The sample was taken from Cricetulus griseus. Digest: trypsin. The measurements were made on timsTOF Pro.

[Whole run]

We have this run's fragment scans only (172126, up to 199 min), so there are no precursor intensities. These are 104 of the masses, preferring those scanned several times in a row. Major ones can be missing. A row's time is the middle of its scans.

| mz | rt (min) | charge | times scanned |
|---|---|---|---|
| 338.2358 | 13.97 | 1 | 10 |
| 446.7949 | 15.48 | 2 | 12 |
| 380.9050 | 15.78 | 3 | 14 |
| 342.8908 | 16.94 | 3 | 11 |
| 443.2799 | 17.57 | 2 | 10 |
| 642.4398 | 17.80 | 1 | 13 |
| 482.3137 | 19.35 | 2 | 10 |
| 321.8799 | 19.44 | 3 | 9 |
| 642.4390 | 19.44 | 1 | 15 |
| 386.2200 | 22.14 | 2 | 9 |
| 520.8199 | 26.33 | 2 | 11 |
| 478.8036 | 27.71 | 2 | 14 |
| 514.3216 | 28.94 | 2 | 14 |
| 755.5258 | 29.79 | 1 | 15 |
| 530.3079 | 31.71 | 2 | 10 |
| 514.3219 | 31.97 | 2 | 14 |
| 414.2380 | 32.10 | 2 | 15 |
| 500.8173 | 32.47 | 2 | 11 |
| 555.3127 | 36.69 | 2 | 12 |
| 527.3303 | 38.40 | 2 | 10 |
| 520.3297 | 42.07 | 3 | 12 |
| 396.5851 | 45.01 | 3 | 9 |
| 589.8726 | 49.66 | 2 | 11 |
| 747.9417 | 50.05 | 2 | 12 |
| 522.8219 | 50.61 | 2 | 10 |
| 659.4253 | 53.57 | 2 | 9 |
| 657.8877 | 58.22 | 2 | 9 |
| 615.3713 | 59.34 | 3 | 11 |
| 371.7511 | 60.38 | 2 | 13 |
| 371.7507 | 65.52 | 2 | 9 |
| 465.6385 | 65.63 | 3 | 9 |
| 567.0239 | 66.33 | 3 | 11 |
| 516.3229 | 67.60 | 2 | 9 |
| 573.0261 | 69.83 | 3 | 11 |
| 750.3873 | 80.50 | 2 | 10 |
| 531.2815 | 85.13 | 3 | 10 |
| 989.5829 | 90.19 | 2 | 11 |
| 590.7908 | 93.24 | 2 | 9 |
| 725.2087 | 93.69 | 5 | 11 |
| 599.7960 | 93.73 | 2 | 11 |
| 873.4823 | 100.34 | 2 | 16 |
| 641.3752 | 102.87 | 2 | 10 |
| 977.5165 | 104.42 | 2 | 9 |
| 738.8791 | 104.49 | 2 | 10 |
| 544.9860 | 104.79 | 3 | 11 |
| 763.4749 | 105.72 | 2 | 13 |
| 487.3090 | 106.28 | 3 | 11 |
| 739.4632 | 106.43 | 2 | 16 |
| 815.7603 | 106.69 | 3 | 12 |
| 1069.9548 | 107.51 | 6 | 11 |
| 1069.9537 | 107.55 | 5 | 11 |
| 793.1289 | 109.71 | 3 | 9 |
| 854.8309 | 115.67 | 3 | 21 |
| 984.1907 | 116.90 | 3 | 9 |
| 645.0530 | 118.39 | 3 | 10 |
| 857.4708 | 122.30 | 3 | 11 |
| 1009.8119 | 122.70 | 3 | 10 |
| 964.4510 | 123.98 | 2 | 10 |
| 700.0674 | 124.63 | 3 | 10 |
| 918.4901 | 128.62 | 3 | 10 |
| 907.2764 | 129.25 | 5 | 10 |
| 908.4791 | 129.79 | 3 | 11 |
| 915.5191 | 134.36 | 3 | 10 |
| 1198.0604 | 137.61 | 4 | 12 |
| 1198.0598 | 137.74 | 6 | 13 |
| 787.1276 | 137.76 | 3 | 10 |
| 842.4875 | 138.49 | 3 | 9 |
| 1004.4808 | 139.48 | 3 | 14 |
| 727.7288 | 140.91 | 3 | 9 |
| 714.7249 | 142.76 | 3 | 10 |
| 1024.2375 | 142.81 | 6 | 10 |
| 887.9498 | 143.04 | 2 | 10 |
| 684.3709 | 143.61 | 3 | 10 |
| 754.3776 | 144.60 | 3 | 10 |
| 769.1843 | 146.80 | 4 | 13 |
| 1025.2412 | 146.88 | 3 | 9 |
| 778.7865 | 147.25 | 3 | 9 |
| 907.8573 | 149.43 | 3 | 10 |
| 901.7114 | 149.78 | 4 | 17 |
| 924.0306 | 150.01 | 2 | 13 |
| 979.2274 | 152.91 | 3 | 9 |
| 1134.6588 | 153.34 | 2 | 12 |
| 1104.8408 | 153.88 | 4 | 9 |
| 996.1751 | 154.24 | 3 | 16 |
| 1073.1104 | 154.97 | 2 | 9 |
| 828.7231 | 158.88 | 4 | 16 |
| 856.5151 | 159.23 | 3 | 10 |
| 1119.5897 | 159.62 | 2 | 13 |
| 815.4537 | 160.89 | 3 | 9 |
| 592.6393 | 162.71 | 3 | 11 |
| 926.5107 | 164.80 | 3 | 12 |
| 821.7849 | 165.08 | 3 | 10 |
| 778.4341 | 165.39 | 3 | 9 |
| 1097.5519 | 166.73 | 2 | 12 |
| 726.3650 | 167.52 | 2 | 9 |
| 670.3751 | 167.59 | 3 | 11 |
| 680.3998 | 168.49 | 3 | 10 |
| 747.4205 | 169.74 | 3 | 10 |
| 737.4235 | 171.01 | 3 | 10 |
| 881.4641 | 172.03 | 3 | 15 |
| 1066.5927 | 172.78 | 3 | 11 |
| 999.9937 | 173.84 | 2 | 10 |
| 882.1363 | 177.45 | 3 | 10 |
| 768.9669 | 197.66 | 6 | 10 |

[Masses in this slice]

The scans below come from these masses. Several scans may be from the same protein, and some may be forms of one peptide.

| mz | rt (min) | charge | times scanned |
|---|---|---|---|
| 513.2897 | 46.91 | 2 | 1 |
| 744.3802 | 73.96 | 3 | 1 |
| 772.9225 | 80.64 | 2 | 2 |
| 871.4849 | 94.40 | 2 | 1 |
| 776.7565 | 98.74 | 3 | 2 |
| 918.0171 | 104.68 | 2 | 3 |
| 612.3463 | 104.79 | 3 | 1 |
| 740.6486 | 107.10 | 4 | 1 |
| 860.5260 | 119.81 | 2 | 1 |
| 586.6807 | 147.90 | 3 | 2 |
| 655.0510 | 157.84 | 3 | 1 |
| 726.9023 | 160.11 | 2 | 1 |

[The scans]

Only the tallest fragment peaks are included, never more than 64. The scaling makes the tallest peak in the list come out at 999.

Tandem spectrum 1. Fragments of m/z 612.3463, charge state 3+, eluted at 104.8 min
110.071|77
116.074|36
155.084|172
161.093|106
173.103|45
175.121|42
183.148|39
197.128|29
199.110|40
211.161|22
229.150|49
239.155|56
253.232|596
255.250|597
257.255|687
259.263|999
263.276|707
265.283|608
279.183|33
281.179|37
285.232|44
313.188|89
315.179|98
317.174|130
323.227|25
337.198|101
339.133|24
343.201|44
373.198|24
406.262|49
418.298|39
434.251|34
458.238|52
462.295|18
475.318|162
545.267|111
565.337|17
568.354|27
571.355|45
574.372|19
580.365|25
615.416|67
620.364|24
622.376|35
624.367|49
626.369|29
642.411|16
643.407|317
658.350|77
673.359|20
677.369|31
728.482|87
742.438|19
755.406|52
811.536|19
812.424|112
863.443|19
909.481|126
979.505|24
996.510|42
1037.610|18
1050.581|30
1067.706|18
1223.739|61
Rank 1: (tmtpro)-LGPAPVSPGPLSPEGR - confident, 99%
Source protein: ADP-dependent glucokinase (Adpgk, G3HEJ5)
Matched peaks:
110.071|77 "?"
116.074|36 "?"
155.084|172 "?"
161.093|106 "?"
173.103|45 "?"
175.121|42 "y1"
183.148|39 "?"
197.128|29 "?"
199.110|40 "?"
211.161|22 "?"
229.150|49 "?"
239.155|56 "?"
253.232|596 "?"
255.250|597 "?"
257.255|687 "?"
259.263|999 "?"
263.276|707 "?"
265.283|608 "?"
279.183|33 "?"
281.179|37 "?"
285.232|44 "?"
313.188|89 "?"
315.179|98 "?"
317.174|130 "?"
323.227|25 "?"
337.198|101 "?"
339.133|24 "?"
343.201|44 "?"
373.198|24 "?"
406.262|49 "?"
418.298|39 "b1"
434.251|34 "?"
458.238|52 "y4"
462.295|18 "?"
475.318|162 "b2"
545.267|111 "y5"
565.337|17 "?"
568.354|27 "?"
571.355|45 "?"
574.372|19 "?"
580.365|25 "?"
615.416|67 "a4"
620.364|24 "?"
622.376|35 "?"
624.367|49 "?"
626.369|29 "?"
642.411|16 "?"
643.407|317 "b4"
658.350|77 "y6"
673.359|20 "?"
677.369|31 "?"
728.482|87 "?"
742.438|19 "?"
755.406|52 "y7"
811.536|19 "?"
812.424|112 "y8"
863.443|19 "?"
909.481|126 "y9"
979.505|24 "?"
996.510|42 "y10"
1037.610|18 "?"
1050.581|30 "?"
1067.706|18 "?"
1223.739|61 "?"

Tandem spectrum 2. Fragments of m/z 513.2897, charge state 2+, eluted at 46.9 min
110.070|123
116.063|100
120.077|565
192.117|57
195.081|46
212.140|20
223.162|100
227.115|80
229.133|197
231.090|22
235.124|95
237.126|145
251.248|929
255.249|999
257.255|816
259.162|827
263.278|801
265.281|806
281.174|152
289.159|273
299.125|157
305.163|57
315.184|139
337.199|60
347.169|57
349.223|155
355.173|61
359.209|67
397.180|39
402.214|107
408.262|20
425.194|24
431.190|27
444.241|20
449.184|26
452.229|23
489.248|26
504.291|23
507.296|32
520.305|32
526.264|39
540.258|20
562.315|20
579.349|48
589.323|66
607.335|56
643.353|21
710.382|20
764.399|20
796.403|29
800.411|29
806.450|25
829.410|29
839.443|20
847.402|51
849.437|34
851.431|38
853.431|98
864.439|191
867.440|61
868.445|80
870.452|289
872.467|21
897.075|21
Rank 1: unidentified

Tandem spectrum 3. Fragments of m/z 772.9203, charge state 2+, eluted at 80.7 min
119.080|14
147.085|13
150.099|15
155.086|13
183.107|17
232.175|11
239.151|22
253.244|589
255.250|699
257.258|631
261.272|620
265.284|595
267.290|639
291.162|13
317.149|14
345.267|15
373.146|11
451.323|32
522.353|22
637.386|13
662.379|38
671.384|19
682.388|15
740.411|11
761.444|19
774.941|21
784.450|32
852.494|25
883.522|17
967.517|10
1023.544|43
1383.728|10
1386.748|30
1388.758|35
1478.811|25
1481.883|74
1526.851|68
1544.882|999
Rank 1: (tmtpro)-AAMDAVC(cam)AK(tmtpro) - fairly confident, 90%
Source protein: N-alpha-acetyltransferase 40 (Naa40, A0A9J7FNK1)
Matched peaks:
119.080|14 "?"
147.085|13 "?"
150.099|15 "?"
155.086|13 "?"
183.107|17 "?"
232.175|11 "?"
239.151|22 "?"
253.244|589 "?"
255.250|699 "?"
257.258|631 "?"
261.272|620 "?"
265.284|595 "?"
267.290|639 "?"
291.162|13 "?"
317.149|14 "?"
345.267|15 "?"
373.146|11 "?"
451.323|32 "y1"
522.353|22 "y2"
637.386|13 "?"
662.379|38 "?"
671.384|19 "?"
682.388|15 "y3"
740.411|11 "?"
761.444|19 "?"
774.941|21 "?"
784.450|32 "?"
852.494|25 "y5"
883.522|17 "?"
967.517|10 "y6"
1023.544|43 "?"
1383.728|10 "?"
1386.748|30 "?"
1388.758|35 "?"
1478.811|25 "?"
1481.883|74 "?"
1526.851|68 "?"
1544.882|999 "?"

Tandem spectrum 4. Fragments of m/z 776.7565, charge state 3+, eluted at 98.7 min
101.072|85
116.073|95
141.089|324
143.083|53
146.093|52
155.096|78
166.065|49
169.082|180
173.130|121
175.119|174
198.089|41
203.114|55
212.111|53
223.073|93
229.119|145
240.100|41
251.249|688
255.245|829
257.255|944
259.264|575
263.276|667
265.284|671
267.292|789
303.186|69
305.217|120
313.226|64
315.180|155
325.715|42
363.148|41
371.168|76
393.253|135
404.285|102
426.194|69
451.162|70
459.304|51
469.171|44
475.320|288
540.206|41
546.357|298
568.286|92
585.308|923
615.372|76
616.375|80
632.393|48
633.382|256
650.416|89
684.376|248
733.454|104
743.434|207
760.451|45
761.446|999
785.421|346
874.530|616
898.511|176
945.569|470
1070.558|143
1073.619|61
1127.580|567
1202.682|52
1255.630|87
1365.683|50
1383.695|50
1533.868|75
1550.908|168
Rank 1: (tmtpro)-VAASQLAQQGGDLTVPAGGQR - confident, 99%
Source protein: Arfaptin-1 (Arfip1, G3HQA3)
Matched peaks:
101.072|85 "immonium Q"
116.073|95 "?"
141.089|324 "?"
143.083|53 "internal AA"
146.093|52 "?"
155.096|78 "?"
166.065|49 "?"
169.082|180 "?"
173.130|121 "?"
175.119|174 "y1"
198.089|41 "?"
203.114|55 "?"
212.111|53 "?"
223.073|93 "?"
229.119|145 "internal DL"
240.100|41 "?"
251.249|688 "?"
255.245|829 "?"
257.255|944 "?"
259.264|575 "?"
263.276|667 "?"
265.284|671 "?"
267.292|789 "?"
303.186|69 "?"
305.217|120 "?"
313.226|64 "?"
315.180|155 "?"
325.715|42 "?"
363.148|41 "?"
371.168|76 "internal QQGG"
393.253|135 "?"
404.285|102 "b1"
426.194|69 "?"
451.162|70 "?"
459.304|51 "?"
469.171|44 "?"
475.320|288 "b2"
540.206|41 "?"
546.357|298 "b3"
568.286|92 "y6-NH3"
585.308|923 "y6"
615.372|76 "b4-H2O"
616.375|80 "?"
632.393|48 "?"
633.382|256 "b4"
650.416|89 "?"
684.376|248 "y7"
733.454|104 "a5"
743.434|207 "b5-H2O"
760.451|45 "?"
761.446|999 "b5"
785.421|346 "y8"
874.530|616 "b6"
898.511|176 "y9"
945.569|470 "b7"
1070.558|143 "y11"
1073.619|61 "b8"
1127.580|567 "y12"
1202.682|52 "?"
1255.630|87 "y13"
1365.683|50 "y14-H2O"
1383.695|50 "y14"
1533.868|75 "?"
1550.908|168 "?"

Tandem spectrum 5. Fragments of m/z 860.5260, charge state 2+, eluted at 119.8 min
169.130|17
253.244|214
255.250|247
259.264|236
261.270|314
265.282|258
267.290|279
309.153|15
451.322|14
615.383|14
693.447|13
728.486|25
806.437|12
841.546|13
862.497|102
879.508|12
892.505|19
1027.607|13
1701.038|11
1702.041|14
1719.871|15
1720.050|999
Rank 1: (tmtpro)-GGPVILADEIK(tmtpro) - fairly confident, 90%
Source protein: Arfaptin-1 (Arfip1, G3HQA3)
Matched peaks:
169.130|17 "?"
253.244|214 "?"
255.250|247 "?"
259.264|236 "?"
261.270|314 "?"
265.282|258 "?"
267.290|279 "?"
309.153|15 "?"
451.322|14 "y1"
615.383|14 "b4"
693.447|13 "y3"
728.486|25 "?"
806.437|12 "?"
841.546|13 "b6"
862.497|102 "y5-NH3"
879.508|12 "y5"
892.505|19 "?"
1027.607|13 "b8"
1701.038|11 "?"
1702.041|14 "?"
1719.871|15 "?"
1720.050|999 "precursor"

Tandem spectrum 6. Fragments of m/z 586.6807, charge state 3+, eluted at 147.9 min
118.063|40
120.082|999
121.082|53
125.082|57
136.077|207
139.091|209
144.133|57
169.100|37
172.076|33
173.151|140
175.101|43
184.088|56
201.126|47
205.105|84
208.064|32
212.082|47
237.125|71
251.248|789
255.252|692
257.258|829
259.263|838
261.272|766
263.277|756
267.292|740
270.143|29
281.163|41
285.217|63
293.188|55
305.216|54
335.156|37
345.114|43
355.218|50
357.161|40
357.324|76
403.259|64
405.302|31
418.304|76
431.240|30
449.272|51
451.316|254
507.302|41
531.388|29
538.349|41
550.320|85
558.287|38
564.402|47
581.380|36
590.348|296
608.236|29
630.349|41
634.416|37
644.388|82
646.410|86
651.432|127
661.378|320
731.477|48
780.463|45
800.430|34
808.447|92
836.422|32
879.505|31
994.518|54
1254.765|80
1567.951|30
Rank 1: (tmtpro)-LGDAFADLSLK(tmtpro) - confident, 99%
Source protein: Arfaptin-1 (Arfip1, G3HQA3)
Matched peaks:
118.063|40 "?"
120.082|999 "immonium F"
121.082|53 "?"
125.082|57 "?"
136.077|207 "?"
139.091|209 "?"
144.133|57 "?"
169.100|37 "?"
172.076|33 "?"
173.151|140 "?"
175.101|43 "?"
184.088|56 "?"
201.126|47 "?"
205.105|84 "?"
208.064|32 "?"
212.082|47 "?"
237.125|71 "?"
251.248|789 "?"
255.252|692 "?"
257.258|829 "?"
259.263|838 "?"
261.272|766 "?"
263.277|756 "?"
267.292|740 "?"
270.143|29 "?"
281.163|41 "?"
285.217|63 "?"
293.188|55 "?"
305.216|54 "cleaved tag"
335.156|37 "?"
345.114|43 "?"
355.218|50 "?"
357.161|40 "?"
357.324|76 "?"
403.259|64 "?"
405.302|31 "?"
418.304|76 "b1"
431.240|30 "?"
449.272|51 "?"
451.316|254 "y1"
507.302|41 "?"
531.388|29 "?"
538.349|41 "?"
550.320|85 "?"
558.287|38 "?"
564.402|47 "y2"
581.380|36 "?"
590.348|296 "b3"
608.236|29 "?"
630.349|41 "?"
634.416|37 "y3-NH3"
644.388|82 "?"
646.410|86 "?"
651.432|127 "y3"
661.378|320 "b4"
731.477|48 "?"
780.463|45 "?"
800.430|34 "?"
808.447|92 "b5"
836.422|32 "?"
879.505|31 "b6"
994.518|54 "b7"
1254.765|80 "?"
1567.951|30 "?"

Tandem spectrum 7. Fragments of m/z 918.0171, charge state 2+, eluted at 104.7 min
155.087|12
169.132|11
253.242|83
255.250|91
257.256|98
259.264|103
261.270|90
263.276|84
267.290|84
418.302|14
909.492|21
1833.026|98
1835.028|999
Rank 1: (tmtpro)-LGPAPVSPGPLSPEGR - tentative, 60%; or something unlisted - tentative, 40%
Source protein: ADP-dependent glucokinase (Adpgk, G3HEJ5), if the peptide is right
Matched peaks:
155.087|12 "?"
169.132|11 "?"
253.242|83 "?"
255.250|91 "?"
257.256|98 "?"
259.264|103 "?"
261.270|90 "?"
263.276|84 "?"
267.290|84 "?"
418.302|14 "b1"
909.492|21 "y9"
1833.026|98 "?"
1835.028|999 "precursor"

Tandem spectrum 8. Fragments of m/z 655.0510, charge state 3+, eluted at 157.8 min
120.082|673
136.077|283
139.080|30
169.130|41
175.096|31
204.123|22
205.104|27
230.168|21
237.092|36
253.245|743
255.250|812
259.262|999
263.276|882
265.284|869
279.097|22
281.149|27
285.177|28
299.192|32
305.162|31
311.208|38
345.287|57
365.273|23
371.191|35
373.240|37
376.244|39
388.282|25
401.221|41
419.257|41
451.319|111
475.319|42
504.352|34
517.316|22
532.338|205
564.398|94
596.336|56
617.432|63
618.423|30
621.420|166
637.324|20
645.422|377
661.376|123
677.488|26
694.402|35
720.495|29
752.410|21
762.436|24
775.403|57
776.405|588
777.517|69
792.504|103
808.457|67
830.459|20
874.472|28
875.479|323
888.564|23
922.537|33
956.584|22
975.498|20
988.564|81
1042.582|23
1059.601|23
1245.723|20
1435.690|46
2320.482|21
Rank 1: (tmtpro)-AVGLFESYDLLK(tmtpro) - confident, 99%
Source protein: Zinc transporter (Slc30a5, A0A8C2QHT5)
Matched peaks:
120.082|673 "immonium F"
136.077|283 "immonium Y"
139.080|30 "?"
169.130|41 "?"
175.096|31 "?"
204.123|22 "?"
205.104|27 "?"
230.168|21 "?"
237.092|36 "?"
253.245|743 "?"
255.250|812 "?"
259.262|999 "?"
263.276|882 "?"
265.284|869 "?"
279.097|22 "?"
281.149|27 "?"
285.177|28 "?"
299.192|32 "?"
305.162|31 "?"
311.208|38 "?"
345.287|57 "?"
365.273|23 "?"
371.191|35 "?"
373.240|37 "?"
376.244|39 "?"
388.282|25 "?"
401.221|41 "?"
419.257|41 "?"
451.319|111 "y1"
475.319|42 "b2"
504.352|34 "a3"
517.316|22 "?"
532.338|205 "b3"
564.398|94 "y2"
596.336|56 "?"
617.432|63 "a4"
618.423|30 "?"
621.420|166 "?"
637.324|20 "?"
645.422|377 "b4"
661.376|123 "?"
677.488|26 "y3"
694.402|35 "?"
720.495|29 "?"
752.410|21 "?"
762.436|24 "?"
775.403|57 "?"
776.405|588 "?"
777.517|69 "?"
792.504|103 "b5"
808.457|67 "?"
830.459|20 "?"
874.472|28 "?"
875.479|323 "?"
888.564|23 "?"
922.537|33 "?"
956.584|22 "?"
975.498|20 "?"
988.564|81 "?"
1042.582|23 "?"
1059.601|23 "?"
1245.723|20 "?"
1435.690|46 "?"
2320.482|21 "?"

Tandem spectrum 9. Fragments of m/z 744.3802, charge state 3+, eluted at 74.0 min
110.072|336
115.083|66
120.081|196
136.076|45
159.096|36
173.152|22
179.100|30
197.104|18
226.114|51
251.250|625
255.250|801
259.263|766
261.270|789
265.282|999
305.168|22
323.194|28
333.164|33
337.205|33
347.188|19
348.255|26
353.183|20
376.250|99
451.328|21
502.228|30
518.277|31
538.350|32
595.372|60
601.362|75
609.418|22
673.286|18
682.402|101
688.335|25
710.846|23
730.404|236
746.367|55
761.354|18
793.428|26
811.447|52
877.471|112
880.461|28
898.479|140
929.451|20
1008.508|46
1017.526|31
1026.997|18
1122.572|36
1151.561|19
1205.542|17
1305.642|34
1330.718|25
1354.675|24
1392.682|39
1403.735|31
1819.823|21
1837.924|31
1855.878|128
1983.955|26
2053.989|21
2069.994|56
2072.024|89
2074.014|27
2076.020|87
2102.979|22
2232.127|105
Rank 1: (tmtpro)-APQEFMTSHSESGSK(tmtpro) - confident, 99%
Source protein: ADP-dependent glucokinase (Adpgk, G3HEJ5)
Matched peaks:
110.072|336 "immonium H"
115.083|66 "?"
120.081|196 "immonium F"
136.076|45 "?"
159.096|36 "?"
173.152|22 "?"
179.100|30 "?"
197.104|18 "?"
226.114|51 "?"
251.250|625 "?"
255.250|801 "?"
259.263|766 "?"
261.270|789 "?"
265.282|999 "?"
305.168|22 "?"
323.194|28 "?"
333.164|33 "?"
337.205|33 "?"
347.188|19 "?"
348.255|26 "a1"
353.183|20 "?"
376.250|99 "b1"
451.328|21 "?"
502.228|30 "internal PQEF"
518.277|31 "y7++"
538.350|32 "y2"
595.372|60 "y3"
601.362|75 "b3"
609.418|22 "?"
673.286|18 "?"
682.402|101 "y4"
688.335|25 "?"
710.846|23 "b10++"
730.404|236 "b4"
746.367|55 "?"
761.354|18 "?"
793.428|26 "y5-H2O"
811.447|52 "y5"
877.471|112 "b5"
880.461|28 "y6-H2O"
898.479|140 "y6"
929.451|20 "?"
1008.508|46 "b6"
1017.526|31 "y7-H2O"
1026.997|18 "?"
1122.572|36 "y8"
1151.561|19 "?"
1205.542|17 "?"
1305.642|34 "?"
1330.718|25 "?"
1354.675|24 "?"
1392.682|39 "?"
1403.735|31 "?"
1819.823|21 "?"
1837.924|31 "?"
1855.878|128 "y14"
1983.955|26 "?"
2053.989|21 "?"
2069.994|56 "?"
2072.024|89 "?"
2074.014|27 "?"
2076.020|87 "?"
2102.979|22 "?"
2232.127|105 "?"

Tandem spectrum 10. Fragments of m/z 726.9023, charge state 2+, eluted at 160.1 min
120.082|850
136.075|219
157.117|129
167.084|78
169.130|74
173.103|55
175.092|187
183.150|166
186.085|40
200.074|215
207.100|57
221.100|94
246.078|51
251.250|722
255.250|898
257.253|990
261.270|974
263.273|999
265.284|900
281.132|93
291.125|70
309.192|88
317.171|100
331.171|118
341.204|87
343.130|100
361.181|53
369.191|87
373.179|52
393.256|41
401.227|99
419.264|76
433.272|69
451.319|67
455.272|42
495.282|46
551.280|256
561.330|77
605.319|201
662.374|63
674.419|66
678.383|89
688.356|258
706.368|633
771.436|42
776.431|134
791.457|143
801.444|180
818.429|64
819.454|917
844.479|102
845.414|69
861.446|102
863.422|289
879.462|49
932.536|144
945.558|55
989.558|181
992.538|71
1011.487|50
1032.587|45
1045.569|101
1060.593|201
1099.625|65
Rank 1: (tmtpro)-NGETLLGAINF - confident, 99%
Source protein: Arfaptin-1 (Arfip1, G3HQA3)
Matched peaks:
120.082|850 "immonium F"
136.075|219 "?"
157.117|129 "?"
167.084|78 "?"
169.130|74 "?"
173.103|55 "?"
175.092|187 "?"
183.150|166 "?"
186.085|40 "?"
200.074|215 "?"
207.100|57 "?"
221.100|94 "?"
246.078|51 "?"
251.250|722 "?"
255.250|898 "?"
257.253|990 "?"
261.270|974 "?"
263.273|999 "?"
265.284|900 "?"
281.132|93 "?"
291.125|70 "?"
309.192|88 "?"
317.171|100 "?"
331.171|118 "?"
341.204|87 "?"
343.130|100 "?"
361.181|53 "?"
369.191|87 "?"
373.179|52 "?"
393.256|41 "?"
401.227|99 "?"
419.264|76 "?"
433.272|69 "?"
451.319|67 "?"
455.272|42 "?"
495.282|46 "?"
551.280|256 "?"
561.330|77 "?"
605.319|201 "b3"
662.374|63 "?"
674.419|66 "?"
678.383|89 "?"
688.356|258 "b4-H2O"
706.368|633 "b4"
771.436|42 "?"
776.431|134 "?"
791.457|143 "a5"
801.444|180 "b5-H2O"
818.429|64 "?"
819.454|917 "b5"
844.479|102 "?"
845.414|69 "?"
861.446|102 "?"
863.422|289 "?"
879.462|49 "?"
932.536|144 "b6"
945.558|55 "?"
989.558|181 "b7"
992.538|71 "?"
1011.487|50 "?"
1032.587|45 "?"
1045.569|101 "?"
1060.593|201 "b8"
1099.625|65 "?"

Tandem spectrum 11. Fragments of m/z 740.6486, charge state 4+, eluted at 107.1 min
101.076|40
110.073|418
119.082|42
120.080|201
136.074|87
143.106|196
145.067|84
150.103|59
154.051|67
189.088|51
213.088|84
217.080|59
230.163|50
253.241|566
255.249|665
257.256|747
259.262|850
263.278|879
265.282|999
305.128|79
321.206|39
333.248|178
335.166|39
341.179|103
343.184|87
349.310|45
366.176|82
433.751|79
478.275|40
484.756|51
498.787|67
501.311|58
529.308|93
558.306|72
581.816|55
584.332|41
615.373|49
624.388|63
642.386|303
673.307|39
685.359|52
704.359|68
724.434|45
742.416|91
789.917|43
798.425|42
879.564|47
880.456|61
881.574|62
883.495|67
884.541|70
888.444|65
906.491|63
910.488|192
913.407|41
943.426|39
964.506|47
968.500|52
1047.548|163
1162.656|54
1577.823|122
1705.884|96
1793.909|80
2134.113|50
Rank 1: (tmtpro)-HSLPSGLGLSETQITSHGFDGT(-h2o)K(tmtpro) - doubtful, 25%; or (tmtpro)-HSLPSGLGLSETQITSHGFD(-h2o)GTK(tmtpro) - doubtful, 15%; or something unlisted - tentative, 60%
The site of the modification is ambiguous.
Source protein: Arfaptin-1 (Arfip1, G3HQA3), if the peptide is right
Matched peaks (top candidate):
101.076|40 "?"
110.073|418 "immonium H"
119.082|42 "?"
120.080|201 "immonium F"
136.074|87 "?"
143.106|196 "?"
145.067|84 "?"
150.103|59 "?"
154.051|67 "?"
189.088|51 "?"
213.088|84 "?"
217.080|59 "?"
230.163|50 "?"
253.241|566 "?"
255.249|665 "?"
257.256|747 "?"
259.262|850 "?"
263.278|879 "?"
265.282|999 "?"
305.128|79 "?"
321.206|39 "?"
333.248|178 "?"
335.166|39 "?"
341.179|103 "?"
343.184|87 "?"
349.310|45 "?"
366.176|82 "?"
433.751|79 "?"
478.275|40 "?"
484.756|51 "?"
498.787|67 "b7++"
501.311|58 "a2"
529.308|93 "b2"
558.306|72 "?"
581.816|55 "?"
584.332|41 "?"
615.373|49 "?"
624.388|63 "b3-H2O"
642.386|303 "b3"
673.307|39 "?"
685.359|52 "?"
704.359|68 "?"
724.434|45 "?"
742.416|91 "b12++"
789.917|43 "?"
798.425|42 "?"
879.564|47 "?"
880.456|61 "?"
881.574|62 "?"
883.495|67 "b6"
884.541|70 "?"
888.444|65 "y14-H2O++"
906.491|63 "?"
910.488|192 "y6"
913.407|41 "?"
943.426|39 "?"
964.506|47 "?"
968.500|52 "?"
1047.548|163 "y7"
1162.656|54 "?"
1577.823|122 "y12"
1705.884|96 "?"
1793.909|80 "y14"
2134.113|50 "y18"

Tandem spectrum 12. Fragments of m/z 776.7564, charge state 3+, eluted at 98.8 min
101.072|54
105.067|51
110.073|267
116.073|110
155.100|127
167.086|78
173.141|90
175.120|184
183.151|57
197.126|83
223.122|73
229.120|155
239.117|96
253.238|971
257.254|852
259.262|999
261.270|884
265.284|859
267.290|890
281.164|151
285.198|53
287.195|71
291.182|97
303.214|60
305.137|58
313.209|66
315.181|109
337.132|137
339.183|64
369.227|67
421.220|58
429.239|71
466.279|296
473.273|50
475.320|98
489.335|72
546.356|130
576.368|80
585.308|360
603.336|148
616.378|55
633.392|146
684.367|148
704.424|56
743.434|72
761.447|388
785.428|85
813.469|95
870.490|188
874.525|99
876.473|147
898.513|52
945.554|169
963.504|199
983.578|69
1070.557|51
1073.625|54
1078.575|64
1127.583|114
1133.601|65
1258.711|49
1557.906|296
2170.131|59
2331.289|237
The same precursor as scan 4 and at about the same time. Recurring here: that scan's b8, y1, y6, y7, y8, y9, y11 and y12.
Rank 1: (tmtpro)-VAASQLAQQGGDLTVPAGGQR - confident, 99%
Source protein: Arfaptin-1 (Arfip1, G3HQA3)
Matched peaks:
101.072|54 "immonium Q"
105.067|51 "?"
110.073|267 "?"
116.073|110 "?"
155.100|127 "?"
167.086|78 "?"
173.141|90 "?"
175.120|184 "y1"
183.151|57 "?"
197.126|83 "?"
223.122|73 "?"
229.120|155 "?"
239.117|96 "?"
253.238|971 "?"
257.254|852 "?"
259.262|999 "?"
261.270|884 "?"
265.284|859 "?"
267.290|890 "?"
281.164|151 "?"
285.198|53 "?"
287.195|71 "?"
291.182|97 "?"
303.214|60 "?"
305.137|58 "?"
313.209|66 "?"
315.181|109 "?"
337.132|137 "?"
339.183|64 "?"
369.227|67 "?"
421.220|58 "?"
429.239|71 "?"
466.279|296 "?"
473.273|50 "?"
475.320|98 "b2"
489.335|72 "?"
546.356|130 "b3"
576.368|80 "?"
585.308|360 "y6"
603.336|148 "?"
616.378|55 "?"
633.392|146 "b4"
684.367|148 "y7"
704.424|56 "?"
743.434|72 "b5-H2O"
761.447|388 "b5"
785.428|85 "y8"
813.469|95 "?"
870.490|188 "?"
874.525|99 "b6"
876.473|147 "?"
898.513|52 "y9"
945.554|169 "b7"
963.504|199 "?"
983.578|69 "?"
1070.557|51 "y11"
1073.625|54 "b8"
1078.575|64 "?"
1127.583|114 "y12"
1133.601|65 "?"
1258.711|49 "b10"
1557.906|296 "?"
2170.131|59 "?"
2331.289|237 "?"

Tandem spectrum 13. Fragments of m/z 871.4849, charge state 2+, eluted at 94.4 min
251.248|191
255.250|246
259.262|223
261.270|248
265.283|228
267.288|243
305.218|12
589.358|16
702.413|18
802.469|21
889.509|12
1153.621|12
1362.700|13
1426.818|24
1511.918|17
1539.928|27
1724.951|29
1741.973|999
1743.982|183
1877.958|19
Rank 1: (tmtpro)-NGLNVSIEC(cam)K(tmtpro) - fairly confident, 90%
Source protein: N-alpha-acetyltransferase 40 (Naa40, A0A9J7FNK1)
Matched peaks:
251.248|191 "?"
255.250|246 "?"
259.262|223 "?"
261.270|248 "?"
265.283|228 "?"
267.288|243 "?"
305.218|12 "?"
589.358|16 "b3"
702.413|18 "?"
802.469|21 "b5"
889.509|12 "b6"
1153.621|12 "y7"
1362.700|13 "?"
1426.818|24 "?"
1511.918|17 "?"
1539.928|27 "?"
1724.951|29 "?"
1741.973|999 "precursor"
1743.982|183 "?"
1877.958|19 "?"

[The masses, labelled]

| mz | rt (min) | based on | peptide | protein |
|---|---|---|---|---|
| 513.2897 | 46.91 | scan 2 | unknown | - |
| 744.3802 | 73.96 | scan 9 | (tmtpro)-APQEFMTSHSESGSK(tmtpro) | Adpgk |
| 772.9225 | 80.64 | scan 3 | (tmtpro)-AAMDAVC(cam)AK(tmtpro) | Naa40 |
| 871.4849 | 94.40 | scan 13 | (tmtpro)-NGLNVSIEC(cam)K(tmtpro) | Naa40 |
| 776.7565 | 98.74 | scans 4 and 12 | (tmtpro)-VAASQLAQQGGDLTVPAGGQR | Arfip1 |
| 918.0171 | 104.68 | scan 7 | (tmtpro)-LGPAPVSPGPLSPEGR (uncertain) | Adpgk, if the peptide is right |
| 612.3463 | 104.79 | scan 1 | (tmtpro)-LGPAPVSPGPLSPEGR | Adpgk |
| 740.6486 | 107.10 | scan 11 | (tmtpro)-HSLPSGLGLSETQITSHGFDGT(-h2o)K(tmtpro) (only a guess) | Arfip1, if the peptide is right |
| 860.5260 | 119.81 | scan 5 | (tmtpro)-GGPVILADEIK(tmtpro) | Arfip1 |
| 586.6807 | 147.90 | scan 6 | (tmtpro)-LGDAFADLSLK(tmtpro) | Arfip1 |
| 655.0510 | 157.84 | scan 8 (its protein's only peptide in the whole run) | (tmtpro)-AVGLFESYDLLK(tmtpro) | Slc30a5 (rests on one peptide) |
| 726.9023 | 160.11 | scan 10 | (tmtpro)-NGETLLGAINF | Arfip1 |

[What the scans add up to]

- Scans 1 and 9: 2 peptides of ADP-dependent glucokinase (Adpgk, G3HEJ5). These scans cover residues 41-56 and 429-443 of its 496 residues. Scan 7 may belong here too.
- Scans 3 and 13: 2 peptides of N-alpha-acetyltransferase 40 (Naa40, A0A9J7FNK1). These scans cover residues 57-65 and 88-97 of its 274 residues.
- Scans 4, 5, 6, 10 and 12: 4 peptides of Arfaptin-1 (Arfip1, G3HQA3). These scans cover residues 83-103, 108-118, 196-206 and 227-237 of its 373 residues. Scan 11 may belong here too.